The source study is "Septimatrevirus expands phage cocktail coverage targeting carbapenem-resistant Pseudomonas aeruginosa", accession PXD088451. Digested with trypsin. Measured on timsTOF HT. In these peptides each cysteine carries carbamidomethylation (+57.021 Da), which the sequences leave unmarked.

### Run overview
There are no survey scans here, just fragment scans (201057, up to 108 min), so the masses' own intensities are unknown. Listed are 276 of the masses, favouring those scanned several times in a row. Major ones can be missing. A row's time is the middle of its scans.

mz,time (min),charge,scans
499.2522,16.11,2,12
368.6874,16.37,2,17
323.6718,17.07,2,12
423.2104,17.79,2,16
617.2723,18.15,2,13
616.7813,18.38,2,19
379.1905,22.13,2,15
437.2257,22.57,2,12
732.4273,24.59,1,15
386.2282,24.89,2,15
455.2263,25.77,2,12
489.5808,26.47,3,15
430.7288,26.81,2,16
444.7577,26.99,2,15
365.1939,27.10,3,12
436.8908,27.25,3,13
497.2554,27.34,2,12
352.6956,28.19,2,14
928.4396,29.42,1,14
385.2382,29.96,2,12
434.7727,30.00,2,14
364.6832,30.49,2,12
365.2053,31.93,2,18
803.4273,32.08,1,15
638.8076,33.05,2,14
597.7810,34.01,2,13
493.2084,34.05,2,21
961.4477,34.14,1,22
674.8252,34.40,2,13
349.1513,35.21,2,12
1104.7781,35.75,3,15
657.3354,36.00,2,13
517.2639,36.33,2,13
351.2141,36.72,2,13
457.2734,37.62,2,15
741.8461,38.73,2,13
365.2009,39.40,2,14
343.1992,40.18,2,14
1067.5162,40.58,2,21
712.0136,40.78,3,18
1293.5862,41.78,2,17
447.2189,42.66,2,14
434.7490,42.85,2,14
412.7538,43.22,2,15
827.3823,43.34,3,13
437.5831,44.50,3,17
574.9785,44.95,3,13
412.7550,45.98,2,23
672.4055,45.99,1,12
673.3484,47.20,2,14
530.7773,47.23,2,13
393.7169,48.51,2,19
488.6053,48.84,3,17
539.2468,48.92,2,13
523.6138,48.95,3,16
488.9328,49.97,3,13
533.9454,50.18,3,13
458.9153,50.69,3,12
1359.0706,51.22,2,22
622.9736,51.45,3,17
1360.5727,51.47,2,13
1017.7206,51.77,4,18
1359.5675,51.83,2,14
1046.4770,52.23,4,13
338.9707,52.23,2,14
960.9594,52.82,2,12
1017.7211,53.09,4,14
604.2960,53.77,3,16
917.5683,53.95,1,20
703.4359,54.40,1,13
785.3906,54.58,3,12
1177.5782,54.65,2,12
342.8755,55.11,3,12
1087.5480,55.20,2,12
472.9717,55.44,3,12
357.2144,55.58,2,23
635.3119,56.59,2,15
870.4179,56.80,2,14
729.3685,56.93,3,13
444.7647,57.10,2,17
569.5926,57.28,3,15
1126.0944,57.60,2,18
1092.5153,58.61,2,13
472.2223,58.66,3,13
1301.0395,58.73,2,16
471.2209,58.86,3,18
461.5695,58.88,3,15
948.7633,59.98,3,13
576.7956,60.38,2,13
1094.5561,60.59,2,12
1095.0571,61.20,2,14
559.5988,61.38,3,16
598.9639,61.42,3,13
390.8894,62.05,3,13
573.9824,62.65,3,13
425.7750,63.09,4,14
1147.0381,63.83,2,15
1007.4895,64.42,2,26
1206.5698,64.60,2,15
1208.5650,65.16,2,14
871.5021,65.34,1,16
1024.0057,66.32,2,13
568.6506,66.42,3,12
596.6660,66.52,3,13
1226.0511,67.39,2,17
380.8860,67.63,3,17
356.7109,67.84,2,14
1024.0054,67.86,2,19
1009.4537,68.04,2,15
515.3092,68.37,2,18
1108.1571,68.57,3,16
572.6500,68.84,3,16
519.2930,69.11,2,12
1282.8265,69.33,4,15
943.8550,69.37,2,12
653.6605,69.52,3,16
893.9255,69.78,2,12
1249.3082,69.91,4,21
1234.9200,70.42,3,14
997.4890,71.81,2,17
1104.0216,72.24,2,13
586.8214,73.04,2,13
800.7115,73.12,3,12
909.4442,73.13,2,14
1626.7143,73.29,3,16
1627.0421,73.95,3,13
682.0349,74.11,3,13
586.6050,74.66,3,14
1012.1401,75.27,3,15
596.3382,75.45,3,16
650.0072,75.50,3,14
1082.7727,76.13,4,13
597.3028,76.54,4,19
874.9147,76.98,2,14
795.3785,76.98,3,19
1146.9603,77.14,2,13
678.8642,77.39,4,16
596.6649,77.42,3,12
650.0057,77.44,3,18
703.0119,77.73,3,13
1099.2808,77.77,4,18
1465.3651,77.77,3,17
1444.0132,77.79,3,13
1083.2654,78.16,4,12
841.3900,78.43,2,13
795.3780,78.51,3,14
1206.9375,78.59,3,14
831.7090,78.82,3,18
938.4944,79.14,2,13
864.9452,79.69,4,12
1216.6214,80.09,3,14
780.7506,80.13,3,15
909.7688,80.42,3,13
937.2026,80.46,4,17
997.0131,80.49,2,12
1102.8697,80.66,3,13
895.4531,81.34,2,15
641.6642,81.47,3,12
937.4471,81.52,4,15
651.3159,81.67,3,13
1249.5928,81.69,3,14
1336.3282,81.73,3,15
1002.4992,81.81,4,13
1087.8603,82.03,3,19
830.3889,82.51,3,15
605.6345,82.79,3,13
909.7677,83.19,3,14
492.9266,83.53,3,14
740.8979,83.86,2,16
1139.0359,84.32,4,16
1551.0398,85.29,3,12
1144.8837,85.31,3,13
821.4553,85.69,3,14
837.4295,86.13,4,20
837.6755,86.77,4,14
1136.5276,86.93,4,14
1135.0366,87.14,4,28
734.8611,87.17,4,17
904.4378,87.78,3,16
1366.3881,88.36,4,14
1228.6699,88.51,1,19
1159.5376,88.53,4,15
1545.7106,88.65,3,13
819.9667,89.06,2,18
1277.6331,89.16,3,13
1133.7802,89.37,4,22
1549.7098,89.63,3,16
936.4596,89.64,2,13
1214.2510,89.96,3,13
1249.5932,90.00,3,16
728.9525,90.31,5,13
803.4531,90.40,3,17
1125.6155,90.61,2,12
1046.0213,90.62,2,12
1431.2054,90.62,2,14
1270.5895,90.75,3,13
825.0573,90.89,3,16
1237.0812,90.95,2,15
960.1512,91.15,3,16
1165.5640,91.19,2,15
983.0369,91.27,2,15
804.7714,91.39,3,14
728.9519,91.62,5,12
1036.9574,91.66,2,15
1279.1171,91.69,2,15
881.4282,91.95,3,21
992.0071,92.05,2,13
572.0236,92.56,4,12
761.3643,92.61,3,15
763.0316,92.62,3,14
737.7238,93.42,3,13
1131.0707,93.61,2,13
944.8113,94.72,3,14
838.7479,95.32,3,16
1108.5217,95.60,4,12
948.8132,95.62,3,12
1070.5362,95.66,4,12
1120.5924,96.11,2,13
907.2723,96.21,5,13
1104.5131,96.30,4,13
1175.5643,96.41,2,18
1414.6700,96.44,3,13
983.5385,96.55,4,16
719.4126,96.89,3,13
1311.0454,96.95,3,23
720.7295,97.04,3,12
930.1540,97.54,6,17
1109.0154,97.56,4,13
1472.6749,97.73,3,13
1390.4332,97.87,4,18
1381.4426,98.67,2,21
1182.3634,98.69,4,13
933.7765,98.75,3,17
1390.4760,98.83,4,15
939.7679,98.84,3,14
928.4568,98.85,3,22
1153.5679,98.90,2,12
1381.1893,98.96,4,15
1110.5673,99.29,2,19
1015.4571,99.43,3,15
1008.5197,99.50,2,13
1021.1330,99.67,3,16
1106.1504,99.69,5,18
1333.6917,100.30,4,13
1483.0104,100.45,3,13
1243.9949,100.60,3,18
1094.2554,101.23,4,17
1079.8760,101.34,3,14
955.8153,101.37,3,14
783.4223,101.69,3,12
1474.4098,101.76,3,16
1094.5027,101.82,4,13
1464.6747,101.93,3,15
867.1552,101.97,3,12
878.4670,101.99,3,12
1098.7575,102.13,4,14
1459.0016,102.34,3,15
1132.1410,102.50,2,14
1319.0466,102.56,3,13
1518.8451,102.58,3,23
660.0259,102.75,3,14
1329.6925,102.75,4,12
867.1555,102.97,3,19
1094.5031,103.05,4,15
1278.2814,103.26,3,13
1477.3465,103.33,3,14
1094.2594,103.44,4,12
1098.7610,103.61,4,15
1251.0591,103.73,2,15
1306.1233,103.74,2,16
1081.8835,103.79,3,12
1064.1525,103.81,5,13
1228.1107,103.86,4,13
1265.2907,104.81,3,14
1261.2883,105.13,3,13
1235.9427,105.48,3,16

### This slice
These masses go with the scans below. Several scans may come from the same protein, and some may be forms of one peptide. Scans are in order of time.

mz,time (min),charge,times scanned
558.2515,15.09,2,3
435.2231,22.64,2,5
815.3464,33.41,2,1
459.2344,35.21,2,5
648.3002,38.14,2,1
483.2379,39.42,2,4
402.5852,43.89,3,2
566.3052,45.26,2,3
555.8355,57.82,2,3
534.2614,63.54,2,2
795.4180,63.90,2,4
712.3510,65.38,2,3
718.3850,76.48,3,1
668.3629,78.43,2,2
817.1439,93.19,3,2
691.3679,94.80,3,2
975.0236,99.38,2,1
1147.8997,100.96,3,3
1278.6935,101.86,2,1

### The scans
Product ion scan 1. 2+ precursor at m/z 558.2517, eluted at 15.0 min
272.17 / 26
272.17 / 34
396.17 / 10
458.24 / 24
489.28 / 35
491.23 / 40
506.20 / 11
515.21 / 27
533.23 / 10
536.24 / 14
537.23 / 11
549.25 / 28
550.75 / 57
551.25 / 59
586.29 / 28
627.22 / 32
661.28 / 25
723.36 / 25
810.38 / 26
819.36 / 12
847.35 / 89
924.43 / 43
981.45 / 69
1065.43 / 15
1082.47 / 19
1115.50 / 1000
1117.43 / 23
Peak annotations: none made
What it could be: no reliable match

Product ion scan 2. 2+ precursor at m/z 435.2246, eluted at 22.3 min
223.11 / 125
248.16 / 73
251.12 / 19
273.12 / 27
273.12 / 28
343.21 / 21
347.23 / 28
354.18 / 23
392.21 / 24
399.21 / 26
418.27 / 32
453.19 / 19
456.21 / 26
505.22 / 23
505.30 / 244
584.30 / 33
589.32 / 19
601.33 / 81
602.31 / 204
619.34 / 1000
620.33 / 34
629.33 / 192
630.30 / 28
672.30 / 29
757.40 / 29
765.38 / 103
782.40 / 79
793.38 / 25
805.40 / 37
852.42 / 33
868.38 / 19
Peak annotations:
* 248.16 = y2
* 347.23 = y3
* 418.27 = y4
* 505.30 = y5
* 619.34 = y6
* 782.40 = y7
* 601.33 = y6-18
* 602.31 = y6-17
* 765.38 = y7-17
* 223.11 = a2
* 273.12 = int NSA
What it could be: {"SYNSAVTK": "high"}

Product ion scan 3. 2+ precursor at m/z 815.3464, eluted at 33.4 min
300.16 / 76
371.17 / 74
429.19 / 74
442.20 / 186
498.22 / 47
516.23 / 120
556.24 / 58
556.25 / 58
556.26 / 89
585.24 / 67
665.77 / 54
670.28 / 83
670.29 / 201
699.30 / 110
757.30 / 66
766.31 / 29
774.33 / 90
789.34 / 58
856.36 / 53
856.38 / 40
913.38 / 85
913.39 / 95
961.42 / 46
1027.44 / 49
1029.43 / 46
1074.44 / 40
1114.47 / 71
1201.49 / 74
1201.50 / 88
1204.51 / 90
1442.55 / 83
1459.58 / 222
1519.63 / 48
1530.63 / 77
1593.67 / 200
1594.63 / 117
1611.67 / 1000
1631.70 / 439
Peak annotations:
* 371.17 = y4
* 442.20 = y5
* 556.25 = y6
* 670.29 = y7
* 856.36 = y8
* 913.39 = y9
* 1027.44 = y10
* 1114.47 = y11
* 1201.50 = y12
* 665.77 = y13(2+)
* 1459.58 = y14
* 1530.63 = y15
* 300.16 = b3
* 429.19 = b4
* 516.23 = b5
* 774.33 = b8
* 1074.44 = b10
* 1442.55 = y14-17
* 498.22 = b5-18
* 699.30 = b7-18
* 757.30 = b8-17
What it could be: {"VAEESSNGWNNAGTGH": "high"}

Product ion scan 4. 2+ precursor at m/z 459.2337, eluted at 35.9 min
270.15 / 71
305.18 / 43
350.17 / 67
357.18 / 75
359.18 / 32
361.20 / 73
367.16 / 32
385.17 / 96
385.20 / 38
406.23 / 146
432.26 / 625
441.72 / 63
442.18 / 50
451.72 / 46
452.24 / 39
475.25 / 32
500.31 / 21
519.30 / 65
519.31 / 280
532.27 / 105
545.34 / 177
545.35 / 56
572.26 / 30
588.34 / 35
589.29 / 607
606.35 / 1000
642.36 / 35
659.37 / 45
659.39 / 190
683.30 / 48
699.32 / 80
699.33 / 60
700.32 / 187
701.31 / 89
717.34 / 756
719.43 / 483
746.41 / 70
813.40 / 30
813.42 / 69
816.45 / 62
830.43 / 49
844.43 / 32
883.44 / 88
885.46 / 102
Peak annotations:
* 361.20 = y2
* 475.25 = y3
* 532.27 = y4
* 589.29 = y5
* 717.34 = y6
* 359.18 = y6(2+)
* 830.43 = y7
* 572.26 = y5-17
* 700.32 = y6-17
* 813.40 = y7-17
What it could be: {"SLQGGNWR": "high"}
Further peaks fit a co-eluting peptide: DGSNLGLSR/2 at m/z 459.74, with y4 432.26, y5 545.34, y6 659.39, y7 746.41

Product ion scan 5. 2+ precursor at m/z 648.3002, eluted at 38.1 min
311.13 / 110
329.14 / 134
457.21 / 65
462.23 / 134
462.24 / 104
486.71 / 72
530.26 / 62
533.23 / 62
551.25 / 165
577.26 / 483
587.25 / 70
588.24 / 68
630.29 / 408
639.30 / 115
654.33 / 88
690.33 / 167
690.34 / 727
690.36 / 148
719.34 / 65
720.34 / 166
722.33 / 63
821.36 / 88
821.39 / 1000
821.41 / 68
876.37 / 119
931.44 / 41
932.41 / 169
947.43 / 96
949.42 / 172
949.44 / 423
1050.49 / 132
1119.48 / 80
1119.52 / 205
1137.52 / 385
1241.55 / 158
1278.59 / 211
Peak annotations:
* 462.23 = y4
* 577.26 = y5
* 690.34 = y6
* 821.39 = y7
* 949.44 = y8
* 1050.49 = y9
* 1137.52 = y10
* 719.34 = b7
* 931.44 = y8-18
* 932.41 = y8-17
* 1119.52 = y10-18
* 329.14 = b4-18
* 457.21 = b5-18
* 588.24 = b6-18
* 639.30 = precursor-18(2+)
What it could be: {"SASTQMLDESAR": "high"}

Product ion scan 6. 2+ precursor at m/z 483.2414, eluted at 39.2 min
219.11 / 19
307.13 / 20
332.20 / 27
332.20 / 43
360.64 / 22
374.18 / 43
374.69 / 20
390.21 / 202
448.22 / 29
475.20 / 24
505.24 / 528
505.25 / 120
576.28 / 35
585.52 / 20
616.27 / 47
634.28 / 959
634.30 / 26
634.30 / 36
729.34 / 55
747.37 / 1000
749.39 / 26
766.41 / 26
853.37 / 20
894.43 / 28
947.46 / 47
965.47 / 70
Peak annotations:
* 390.21 = y4
* 505.24 = y5
* 634.28 = y6
* 747.37 = y7
* 374.18 = y7(2+)
* 894.43 = y8
* 219.11 = b2
* 332.20 = b3
* 616.27 = y6-18
* 965.47 = precursor
What it could be: {"AFLEDGSAR": "high"}

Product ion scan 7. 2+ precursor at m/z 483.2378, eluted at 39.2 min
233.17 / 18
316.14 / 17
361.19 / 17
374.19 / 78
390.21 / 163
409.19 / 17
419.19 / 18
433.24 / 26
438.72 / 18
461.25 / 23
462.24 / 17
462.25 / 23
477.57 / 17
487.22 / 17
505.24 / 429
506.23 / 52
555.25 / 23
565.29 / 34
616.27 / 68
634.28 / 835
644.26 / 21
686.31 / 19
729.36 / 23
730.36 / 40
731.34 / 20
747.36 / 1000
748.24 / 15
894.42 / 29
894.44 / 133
Same precursor as scan 6 and at about the same time. The peaks in common include that scan's y4, y5, y6, y7, y7(2+) and y8.
Peak annotations:
* 390.21 = y4
* 505.24 = y5
* 634.28 = y6
* 747.36 = y7
* 374.19 = y7(2+)
* 894.44 = y8
* 461.25 = b4
* 487.22 = y5-18
* 616.27 = y6-18
* 729.36 = y7-18
* 438.72 = y8-18(2+)
* 433.24 = a4
What it could be: {"AFLEDGSAR": "high"}

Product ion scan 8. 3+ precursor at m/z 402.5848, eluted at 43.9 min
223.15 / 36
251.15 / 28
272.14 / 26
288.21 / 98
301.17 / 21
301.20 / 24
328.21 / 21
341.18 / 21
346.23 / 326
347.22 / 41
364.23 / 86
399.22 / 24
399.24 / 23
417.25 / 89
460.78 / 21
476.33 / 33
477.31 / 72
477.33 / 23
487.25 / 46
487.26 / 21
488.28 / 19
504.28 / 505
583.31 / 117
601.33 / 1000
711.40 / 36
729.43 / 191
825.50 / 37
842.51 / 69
Peak annotations:
* 288.21 = y2
* 417.25 = y3
* 504.28 = y4
* 601.33 = y5
* 301.17 = y5(2+)
* 729.43 = y6
* 842.51 = y7
* 251.15 = b2
* 364.23 = b3
* 477.31 = b4
* 399.24 = y3-18
* 487.25 = y4-17
* 583.31 = y5-18
* 346.23 = b3-18
* 223.15 = a2
What it could be: {"HILLKPSEIR": "high"}

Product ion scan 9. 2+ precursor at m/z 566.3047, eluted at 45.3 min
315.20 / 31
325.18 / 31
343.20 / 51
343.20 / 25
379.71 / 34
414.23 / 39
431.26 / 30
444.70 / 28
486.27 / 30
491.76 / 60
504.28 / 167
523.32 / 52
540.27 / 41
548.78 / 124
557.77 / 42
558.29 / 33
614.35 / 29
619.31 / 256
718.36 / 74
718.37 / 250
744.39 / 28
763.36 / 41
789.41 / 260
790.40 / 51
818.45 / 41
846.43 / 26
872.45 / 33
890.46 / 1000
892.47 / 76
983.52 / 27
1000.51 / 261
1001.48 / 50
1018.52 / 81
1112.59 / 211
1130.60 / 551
Peak annotations:
* 504.28 = y4
* 619.31 = y5
* 718.37 = y6
* 789.41 = y7
* 890.46 = y8
* 1018.52 = y9
* 343.20 = b3
* 414.23 = b4
* 486.27 = y4-18
* 872.45 = y8-18
* 1000.51 = y9-18
* 1001.48 = y9-17
* 325.18 = b3-18
* 315.20 = a3
What it could be: {"LQTAVDSLER": "high"}

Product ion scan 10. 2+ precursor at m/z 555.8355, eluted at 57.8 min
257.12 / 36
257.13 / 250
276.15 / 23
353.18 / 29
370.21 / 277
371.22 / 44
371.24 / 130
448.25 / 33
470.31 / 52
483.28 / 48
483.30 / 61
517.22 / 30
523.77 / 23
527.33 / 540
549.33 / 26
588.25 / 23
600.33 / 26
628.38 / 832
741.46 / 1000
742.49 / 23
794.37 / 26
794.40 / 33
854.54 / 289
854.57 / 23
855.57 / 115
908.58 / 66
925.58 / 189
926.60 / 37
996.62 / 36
Peak annotations:
* 371.24 = y3
* 470.31 = y4
* 527.33 = y5
* 628.38 = y6
* 741.46 = y7
* 854.54 = y8
* 925.58 = y9
* 996.62 = y10
* 257.13 = b3
* 370.21 = b4
* 483.30 = b5
* 353.18 = b4-17
What it could be: {"NAALITGVPVR": "high"}

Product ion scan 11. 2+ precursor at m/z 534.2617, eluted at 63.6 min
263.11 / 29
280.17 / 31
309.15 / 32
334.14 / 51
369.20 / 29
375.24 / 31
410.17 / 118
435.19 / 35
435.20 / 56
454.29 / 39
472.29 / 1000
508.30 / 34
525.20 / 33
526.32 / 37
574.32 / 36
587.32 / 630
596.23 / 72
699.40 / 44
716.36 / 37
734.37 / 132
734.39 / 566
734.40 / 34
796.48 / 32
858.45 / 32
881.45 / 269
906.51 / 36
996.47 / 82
Peak annotations:
* 375.24 = y3
* 472.29 = y4
* 587.32 = y5
* 734.39 = y6
* 881.45 = y7
* 996.47 = y8
* 334.14 = b3
* 596.23 = b5
* 716.36 = y6-18
* 410.17 = int DFF
* 525.20 = int DFFD
What it could be: {"ADFFDPSIR": "high"}

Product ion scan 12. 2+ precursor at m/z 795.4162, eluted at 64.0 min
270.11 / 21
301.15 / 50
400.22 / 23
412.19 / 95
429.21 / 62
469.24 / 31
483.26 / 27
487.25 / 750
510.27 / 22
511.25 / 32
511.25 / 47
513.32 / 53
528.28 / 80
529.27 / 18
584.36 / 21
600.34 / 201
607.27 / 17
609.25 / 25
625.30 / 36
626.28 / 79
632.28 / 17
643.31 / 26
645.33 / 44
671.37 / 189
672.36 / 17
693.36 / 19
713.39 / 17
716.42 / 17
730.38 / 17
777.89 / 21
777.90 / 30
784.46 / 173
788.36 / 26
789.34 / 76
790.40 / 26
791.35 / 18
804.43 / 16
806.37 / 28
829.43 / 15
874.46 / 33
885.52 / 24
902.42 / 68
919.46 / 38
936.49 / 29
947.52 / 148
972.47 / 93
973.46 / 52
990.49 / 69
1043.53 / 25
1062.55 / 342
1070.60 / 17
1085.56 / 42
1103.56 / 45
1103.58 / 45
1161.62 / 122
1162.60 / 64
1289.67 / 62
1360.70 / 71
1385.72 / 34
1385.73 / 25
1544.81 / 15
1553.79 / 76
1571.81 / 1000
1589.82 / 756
Peak annotations:
* 487.25 = y5
* 600.34 = y6
* 671.37 = y7
* 784.46 = y8
* 947.52 = y9
* 1062.55 = y10
* 1161.62 = y11
* 1289.67 = y12
* 645.33 = y12(2+)
* 1360.70 = y13
* 301.15 = b3
* 429.21 = b4
* 528.28 = b5
* 643.31 = b6
* 806.37 = b7
* 919.46 = b8
* 990.49 = b9
* 1103.58 = b10
* 469.24 = y5-18
* 412.19 = b4-17
* 510.27 = b5-18
* 511.25 = b5-17
* 625.30 = b6-18
* 626.28 = b6-17
* 788.36 = b7-18
* 789.34 = b7-17
* 902.42 = b8-17
* 972.47 = b9-18
* 973.46 = b9-17
* 1085.56 = b10-18
* 1589.82 = precursor
* 270.11 = int PGD
* 400.22 = int TAQV
What it could be: {"QTAQVDYLALPGDAK": "high"}
Further peaks fit a co-eluting peptide: TTWENATLSAPQLR/2 at m/z 794.41, with y4 513.32, y5 584.36, y8 885.52, y10 1070.60, y12 1385.72

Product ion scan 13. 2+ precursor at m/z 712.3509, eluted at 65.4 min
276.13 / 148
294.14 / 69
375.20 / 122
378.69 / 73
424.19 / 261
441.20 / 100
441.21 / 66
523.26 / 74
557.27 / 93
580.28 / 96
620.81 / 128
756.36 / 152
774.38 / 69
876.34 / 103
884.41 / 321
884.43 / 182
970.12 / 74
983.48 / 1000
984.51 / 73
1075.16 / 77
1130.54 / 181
Peak annotations:
* 294.14 = y2
* 441.21 = y3
* 756.36 = b7
* 884.41 = b8
* 983.48 = b9
* 1130.54 = b10
* 276.13 = y2-18
* 424.19 = y3-17
* 523.26 = y4-17
* 557.27 = b10-17(2+)
* 620.81 = b11-18(2+)
* 375.20 = int QVF
What it could be: {"KPDNAETQVFQF": "medium"}

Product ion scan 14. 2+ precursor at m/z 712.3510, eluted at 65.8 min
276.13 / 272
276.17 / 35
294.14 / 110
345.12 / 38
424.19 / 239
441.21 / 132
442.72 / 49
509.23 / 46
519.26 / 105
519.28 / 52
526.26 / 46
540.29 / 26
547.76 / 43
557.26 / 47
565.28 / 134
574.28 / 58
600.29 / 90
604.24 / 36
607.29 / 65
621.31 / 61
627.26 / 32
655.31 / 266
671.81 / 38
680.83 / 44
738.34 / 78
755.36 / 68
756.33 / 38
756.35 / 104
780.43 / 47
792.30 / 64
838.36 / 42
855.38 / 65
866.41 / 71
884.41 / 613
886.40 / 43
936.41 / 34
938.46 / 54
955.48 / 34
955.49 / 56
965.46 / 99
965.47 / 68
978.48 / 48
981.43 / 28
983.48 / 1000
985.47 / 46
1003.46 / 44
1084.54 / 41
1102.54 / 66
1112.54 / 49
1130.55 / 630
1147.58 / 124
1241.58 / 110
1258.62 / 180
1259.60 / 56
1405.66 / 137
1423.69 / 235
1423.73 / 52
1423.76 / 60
Peak annotations:
* 294.14 = y2
* 441.21 = y3
* 540.29 = y4
* 526.26 = b5
* 655.31 = b6
* 756.35 = b7
* 884.41 = b8
* 442.72 = b8(2+)
* 983.48 = b9
* 1130.55 = b10
* 1258.62 = b11
* 276.13 = y2-18
* 424.19 = y3-17
* 509.23 = b5-17
* 738.34 = b7-18
* 866.41 = b8-18
* 965.47 = b9-18
* 1112.54 = b10-18
* 557.26 = b10-17(2+)
* 1241.58 = b11-17
* 955.48 = a9
* 1423.69 = precursor
What it could be: {"KPDNAETQVFQF": "high"}

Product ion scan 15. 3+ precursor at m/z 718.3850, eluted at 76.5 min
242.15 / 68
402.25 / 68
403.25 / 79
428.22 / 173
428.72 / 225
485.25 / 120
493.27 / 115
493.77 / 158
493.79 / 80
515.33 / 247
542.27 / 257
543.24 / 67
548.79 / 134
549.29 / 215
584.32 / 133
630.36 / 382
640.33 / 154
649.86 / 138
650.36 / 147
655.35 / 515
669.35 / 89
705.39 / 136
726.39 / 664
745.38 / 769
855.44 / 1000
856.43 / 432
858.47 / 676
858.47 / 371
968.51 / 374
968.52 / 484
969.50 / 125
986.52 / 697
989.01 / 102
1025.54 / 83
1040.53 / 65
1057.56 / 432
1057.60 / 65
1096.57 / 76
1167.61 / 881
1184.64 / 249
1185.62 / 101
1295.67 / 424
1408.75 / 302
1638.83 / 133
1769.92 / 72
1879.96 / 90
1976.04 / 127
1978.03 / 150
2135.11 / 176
Peak annotations:
* 402.25 = y3
* 515.33 = y4
* 630.36 = y5
* 745.38 = y6
* 858.47 = y7
* 986.52 = y8
* 493.77 = y8(2+)
* 1057.56 = y9
* 1185.62 = y10
* 649.86 = y11(2+)
* 542.27 = b5
* 655.35 = b6
* 726.39 = b7
* 855.44 = b8
* 428.22 = b8(2+)
* 968.52 = b9
* 1096.57 = b10
* 548.79 = b10(2+)
* 1167.61 = b11
* 584.32 = b11(2+)
* 1295.67 = b12
* 1408.75 = b13
* 1638.83 = b15
* 1879.96 = b17
* 969.50 = y8-17
* 485.25 = y8-17(2+)
* 1040.53 = y9-17
* 650.36 = y11(2+) iso1
What it could be: {"RADAQIAELQAQIDDLQVR": "high"}

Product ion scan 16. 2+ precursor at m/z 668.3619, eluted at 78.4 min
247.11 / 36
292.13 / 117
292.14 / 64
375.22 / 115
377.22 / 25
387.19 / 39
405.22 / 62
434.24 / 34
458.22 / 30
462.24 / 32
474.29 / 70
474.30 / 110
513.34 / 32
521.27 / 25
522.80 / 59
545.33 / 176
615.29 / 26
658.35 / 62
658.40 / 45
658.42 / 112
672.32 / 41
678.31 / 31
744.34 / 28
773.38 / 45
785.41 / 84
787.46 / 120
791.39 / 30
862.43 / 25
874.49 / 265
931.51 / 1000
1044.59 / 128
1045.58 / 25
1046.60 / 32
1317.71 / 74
Peak annotations:
* 375.22 = y3
* 474.30 = y4
* 545.33 = y5
* 658.42 = y6
* 787.46 = y7
* 874.49 = y8
* 931.51 = y9
* 1044.59 = y10
* 522.80 = y10(2+)
* 292.13 = b3
* 405.22 = b4
* 462.24 = b5
* 678.31 = b7
* 791.39 = b8
* 862.43 = b9
* 773.38 = b8-18
* 377.22 = a4
What it could be: {"SGFLGSELAVDLK": "high"}

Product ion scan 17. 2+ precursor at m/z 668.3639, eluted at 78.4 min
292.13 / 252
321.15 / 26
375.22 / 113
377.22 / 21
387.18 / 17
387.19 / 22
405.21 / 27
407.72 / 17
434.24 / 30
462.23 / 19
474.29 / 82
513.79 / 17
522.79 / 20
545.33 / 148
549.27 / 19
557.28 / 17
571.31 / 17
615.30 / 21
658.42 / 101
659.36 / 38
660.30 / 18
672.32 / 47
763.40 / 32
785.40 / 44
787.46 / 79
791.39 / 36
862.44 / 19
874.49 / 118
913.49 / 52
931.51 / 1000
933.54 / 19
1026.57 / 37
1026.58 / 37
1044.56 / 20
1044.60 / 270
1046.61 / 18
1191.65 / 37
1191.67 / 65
The same precursor as scan 16 and at about the same time. Recurring here: that scan's y3, y4, y5, y6, y7, y8, y9 and y10.
Peak annotations:
* 375.22 = y3
* 474.29 = y4
* 545.33 = y5
* 658.42 = y6
* 787.46 = y7
* 874.49 = y8
* 931.51 = y9
* 1044.60 = y10
* 1191.67 = y11
* 292.13 = b3
* 405.21 = b4
* 462.23 = b5
* 549.27 = b6
* 791.39 = b8
* 862.44 = b9
* 913.49 = y9-18
* 1026.58 = y10-18
* 513.79 = y10-18(2+)
* 660.30 = b7-18
* 377.22 = a4
* 434.24 = a5
* 763.40 = a8
* 659.36 = precursor-18(2+)
What it could be: {"SGFLGSELAVDLK": "high"}

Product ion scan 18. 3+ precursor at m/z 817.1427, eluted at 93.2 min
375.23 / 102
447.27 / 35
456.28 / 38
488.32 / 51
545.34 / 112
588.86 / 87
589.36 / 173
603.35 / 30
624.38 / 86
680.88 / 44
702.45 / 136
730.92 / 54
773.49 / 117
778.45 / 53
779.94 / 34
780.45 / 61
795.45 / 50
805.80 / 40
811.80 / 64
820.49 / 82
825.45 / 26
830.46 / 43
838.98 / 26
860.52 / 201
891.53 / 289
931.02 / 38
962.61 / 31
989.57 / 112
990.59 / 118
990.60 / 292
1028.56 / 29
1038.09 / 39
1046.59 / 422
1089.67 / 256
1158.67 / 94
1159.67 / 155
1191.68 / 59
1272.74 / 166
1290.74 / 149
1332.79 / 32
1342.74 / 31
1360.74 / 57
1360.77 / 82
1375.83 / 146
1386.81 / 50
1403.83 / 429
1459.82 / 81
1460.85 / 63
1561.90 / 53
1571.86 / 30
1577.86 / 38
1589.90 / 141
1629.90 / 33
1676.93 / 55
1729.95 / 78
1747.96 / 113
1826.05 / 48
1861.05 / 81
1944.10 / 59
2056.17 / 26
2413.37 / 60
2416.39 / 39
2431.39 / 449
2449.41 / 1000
Peak annotations:
* 375.23 = y3
* 488.32 = y4
* 589.36 = y5
* 702.45 = y6
* 773.49 = y7
* 860.52 = y8
* 989.57 = y9
* 1046.59 = y10
* 1159.67 = y11
* 1360.74 = y13
* 680.88 = y13(2+)
* 1459.82 = y14
* 779.94 = y15(2+)
* 1629.90 = y16
* 1826.05 = y18
* 456.28 = b4
* 624.38 = b6
* 820.49 = b8
* 891.53 = b9
* 990.60 = b10
* 1089.67 = b11
* 545.34 = b11(2+)
* 588.86 = b12(2+)
* 1290.74 = b13
* 1403.83 = b14
* 1460.85 = b15
* 730.92 = b15(2+)
* 1589.90 = b16
* 795.45 = b16(2+)
* 1676.93 = b17
* 838.98 = b17(2+)
* 1747.96 = b18
* 1861.05 = b19
* 931.02 = b19(2+)
* 1038.09 = b21(2+)
* 1028.56 = y10-18
* 1342.74 = y13-18
* 1158.67 = b12-18
* 1272.74 = b13-18
* 1386.81 = b14-17
* 1571.86 = b16-18
* 830.46 = b17-17(2+)
* 1729.95 = b18-18
* 1944.10 = b20-18
* 962.61 = a10
* 1375.83 = a14
* 1561.90 = a16
* 2449.41 = precursor
* 780.45 = y15(2+) iso1
What it could be: {"VLKDPAPVAVVSNLGESAITLSLR": "high"}

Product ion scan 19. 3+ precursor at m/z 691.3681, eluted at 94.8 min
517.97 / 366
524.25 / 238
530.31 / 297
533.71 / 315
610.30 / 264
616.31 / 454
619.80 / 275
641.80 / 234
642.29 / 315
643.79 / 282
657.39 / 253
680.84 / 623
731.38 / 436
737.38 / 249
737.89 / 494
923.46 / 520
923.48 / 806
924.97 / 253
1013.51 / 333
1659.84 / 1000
Peak annotations:
* 530.31 = y10(2+)
* 680.84 = y13(2+)
* 737.38 = y14(2+)
* 1659.84 = y15
* 923.46 = y16(2+)
* 1013.51 = b8
What it could be: {"LIWWLGDEPLMTIDGGKK": "fairly high"}

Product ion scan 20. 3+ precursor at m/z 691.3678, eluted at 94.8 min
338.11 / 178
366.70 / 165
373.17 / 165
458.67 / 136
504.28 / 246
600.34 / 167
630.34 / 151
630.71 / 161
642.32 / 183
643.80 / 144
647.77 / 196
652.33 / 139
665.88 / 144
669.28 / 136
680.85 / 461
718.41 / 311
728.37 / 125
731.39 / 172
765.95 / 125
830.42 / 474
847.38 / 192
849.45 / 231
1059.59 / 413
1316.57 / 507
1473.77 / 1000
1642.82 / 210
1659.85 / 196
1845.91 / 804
Peak annotations:
* 504.28 = y5
* 718.41 = y7
* 849.45 = y8
* 1059.59 = y10
* 652.33 = y12(2+)
* 680.85 = y13(2+)
* 1473.77 = y14
* 1659.85 = y15
* 830.42 = y15(2+)
* 1845.91 = y16
* 600.34 = y6-17
* 1642.82 = y15-17
* 373.17 = int WW
What it could be: {"LIWWLGDEPLMTIDGGKK": "high"}

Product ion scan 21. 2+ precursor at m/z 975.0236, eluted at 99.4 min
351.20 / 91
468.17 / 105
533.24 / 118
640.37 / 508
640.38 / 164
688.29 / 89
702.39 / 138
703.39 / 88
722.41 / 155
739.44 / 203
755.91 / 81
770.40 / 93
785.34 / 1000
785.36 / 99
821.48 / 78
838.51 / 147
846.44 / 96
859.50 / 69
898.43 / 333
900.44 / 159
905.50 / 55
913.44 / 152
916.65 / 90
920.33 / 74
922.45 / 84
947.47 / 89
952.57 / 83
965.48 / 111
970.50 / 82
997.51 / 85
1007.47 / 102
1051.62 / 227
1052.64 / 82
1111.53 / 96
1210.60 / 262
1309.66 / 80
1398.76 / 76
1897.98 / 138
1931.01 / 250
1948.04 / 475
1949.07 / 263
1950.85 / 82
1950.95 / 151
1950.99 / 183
Peak annotations: none made
What it could be: unassigned

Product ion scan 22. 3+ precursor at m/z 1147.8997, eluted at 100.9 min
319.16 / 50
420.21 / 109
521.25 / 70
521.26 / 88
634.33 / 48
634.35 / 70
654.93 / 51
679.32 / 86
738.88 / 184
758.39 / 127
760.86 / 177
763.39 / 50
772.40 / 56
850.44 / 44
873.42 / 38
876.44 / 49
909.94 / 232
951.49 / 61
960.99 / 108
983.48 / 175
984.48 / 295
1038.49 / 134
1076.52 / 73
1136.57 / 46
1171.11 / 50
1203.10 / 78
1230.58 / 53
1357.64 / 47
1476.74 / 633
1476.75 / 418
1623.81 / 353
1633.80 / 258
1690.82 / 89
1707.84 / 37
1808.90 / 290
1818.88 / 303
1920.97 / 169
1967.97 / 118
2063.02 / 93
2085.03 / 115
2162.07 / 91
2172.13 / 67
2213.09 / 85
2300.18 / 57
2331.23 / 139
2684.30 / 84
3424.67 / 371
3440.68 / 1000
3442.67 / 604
Peak annotations:
* 319.16 = y3
* 420.21 = y4
* 521.26 = y5
* 634.33 = y6
* 763.39 = y7
* 1038.49 = y10
* 1476.75 = y14
* 738.88 = y14(2+)
* 1623.81 = y15
* 876.44 = y16(2+)
* 1808.90 = y17
* 2085.03 = y19
* 2213.09 = y20
* 2684.30 = y24
* 758.39 = b7
* 873.42 = b8
* 1357.64 = b12
* 1633.80 = b14
* 1690.82 = b15
* 1818.88 = b16
* 2063.02 = b18
* 2162.07 = b19
What it could be: {"AQQLSMVDNELQYLGQFPVELSSTELTTDGK": "high"}

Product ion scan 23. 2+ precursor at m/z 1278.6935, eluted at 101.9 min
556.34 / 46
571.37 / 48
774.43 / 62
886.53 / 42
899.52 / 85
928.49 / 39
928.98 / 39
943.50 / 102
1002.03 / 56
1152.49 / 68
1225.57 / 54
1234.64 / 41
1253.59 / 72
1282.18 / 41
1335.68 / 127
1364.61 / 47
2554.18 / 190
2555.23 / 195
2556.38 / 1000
Peak annotations:
* 571.37 = y5
* 886.53 = y8
* 556.34 = b5
* 899.52 = b8
* 943.50 = y18-18(2+)
* 2556.38 = precursor
What it could be: {"LIVTEPFVDAGTGEQILAMSLPVR": "low"}

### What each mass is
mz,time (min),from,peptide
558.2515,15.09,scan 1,not assigned
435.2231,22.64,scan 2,SYNSAVTK
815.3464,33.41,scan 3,VAEESSNGWNNAGTGH
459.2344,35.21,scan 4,SLQGGNWR
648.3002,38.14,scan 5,SASTQMLDESAR
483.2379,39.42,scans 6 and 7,AFLEDGSAR
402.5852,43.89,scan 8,HILLKPSEIR
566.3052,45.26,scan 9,LQTAVDSLER
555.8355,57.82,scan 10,NAALITGVPVR
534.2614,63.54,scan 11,ADFFDPSIR
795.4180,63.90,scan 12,QTAQVDYLALPGDAK
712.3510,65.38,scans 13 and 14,KPDNAETQVFQF
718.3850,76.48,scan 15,RADAQIAELQAQIDDLQVR
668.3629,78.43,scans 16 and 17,SGFLGSELAVDLK
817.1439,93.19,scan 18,VLKDPAPVAVVSNLGESAITLSLR
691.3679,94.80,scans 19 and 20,LIWWLGDEPLMTIDGGKK
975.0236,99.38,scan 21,not assigned
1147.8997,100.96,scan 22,AQQLSMVDNELQYLGQFPVELSSTELTTDGK
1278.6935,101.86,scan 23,LIVTEPFVDAGTGEQILAMSLPVR (uncertain)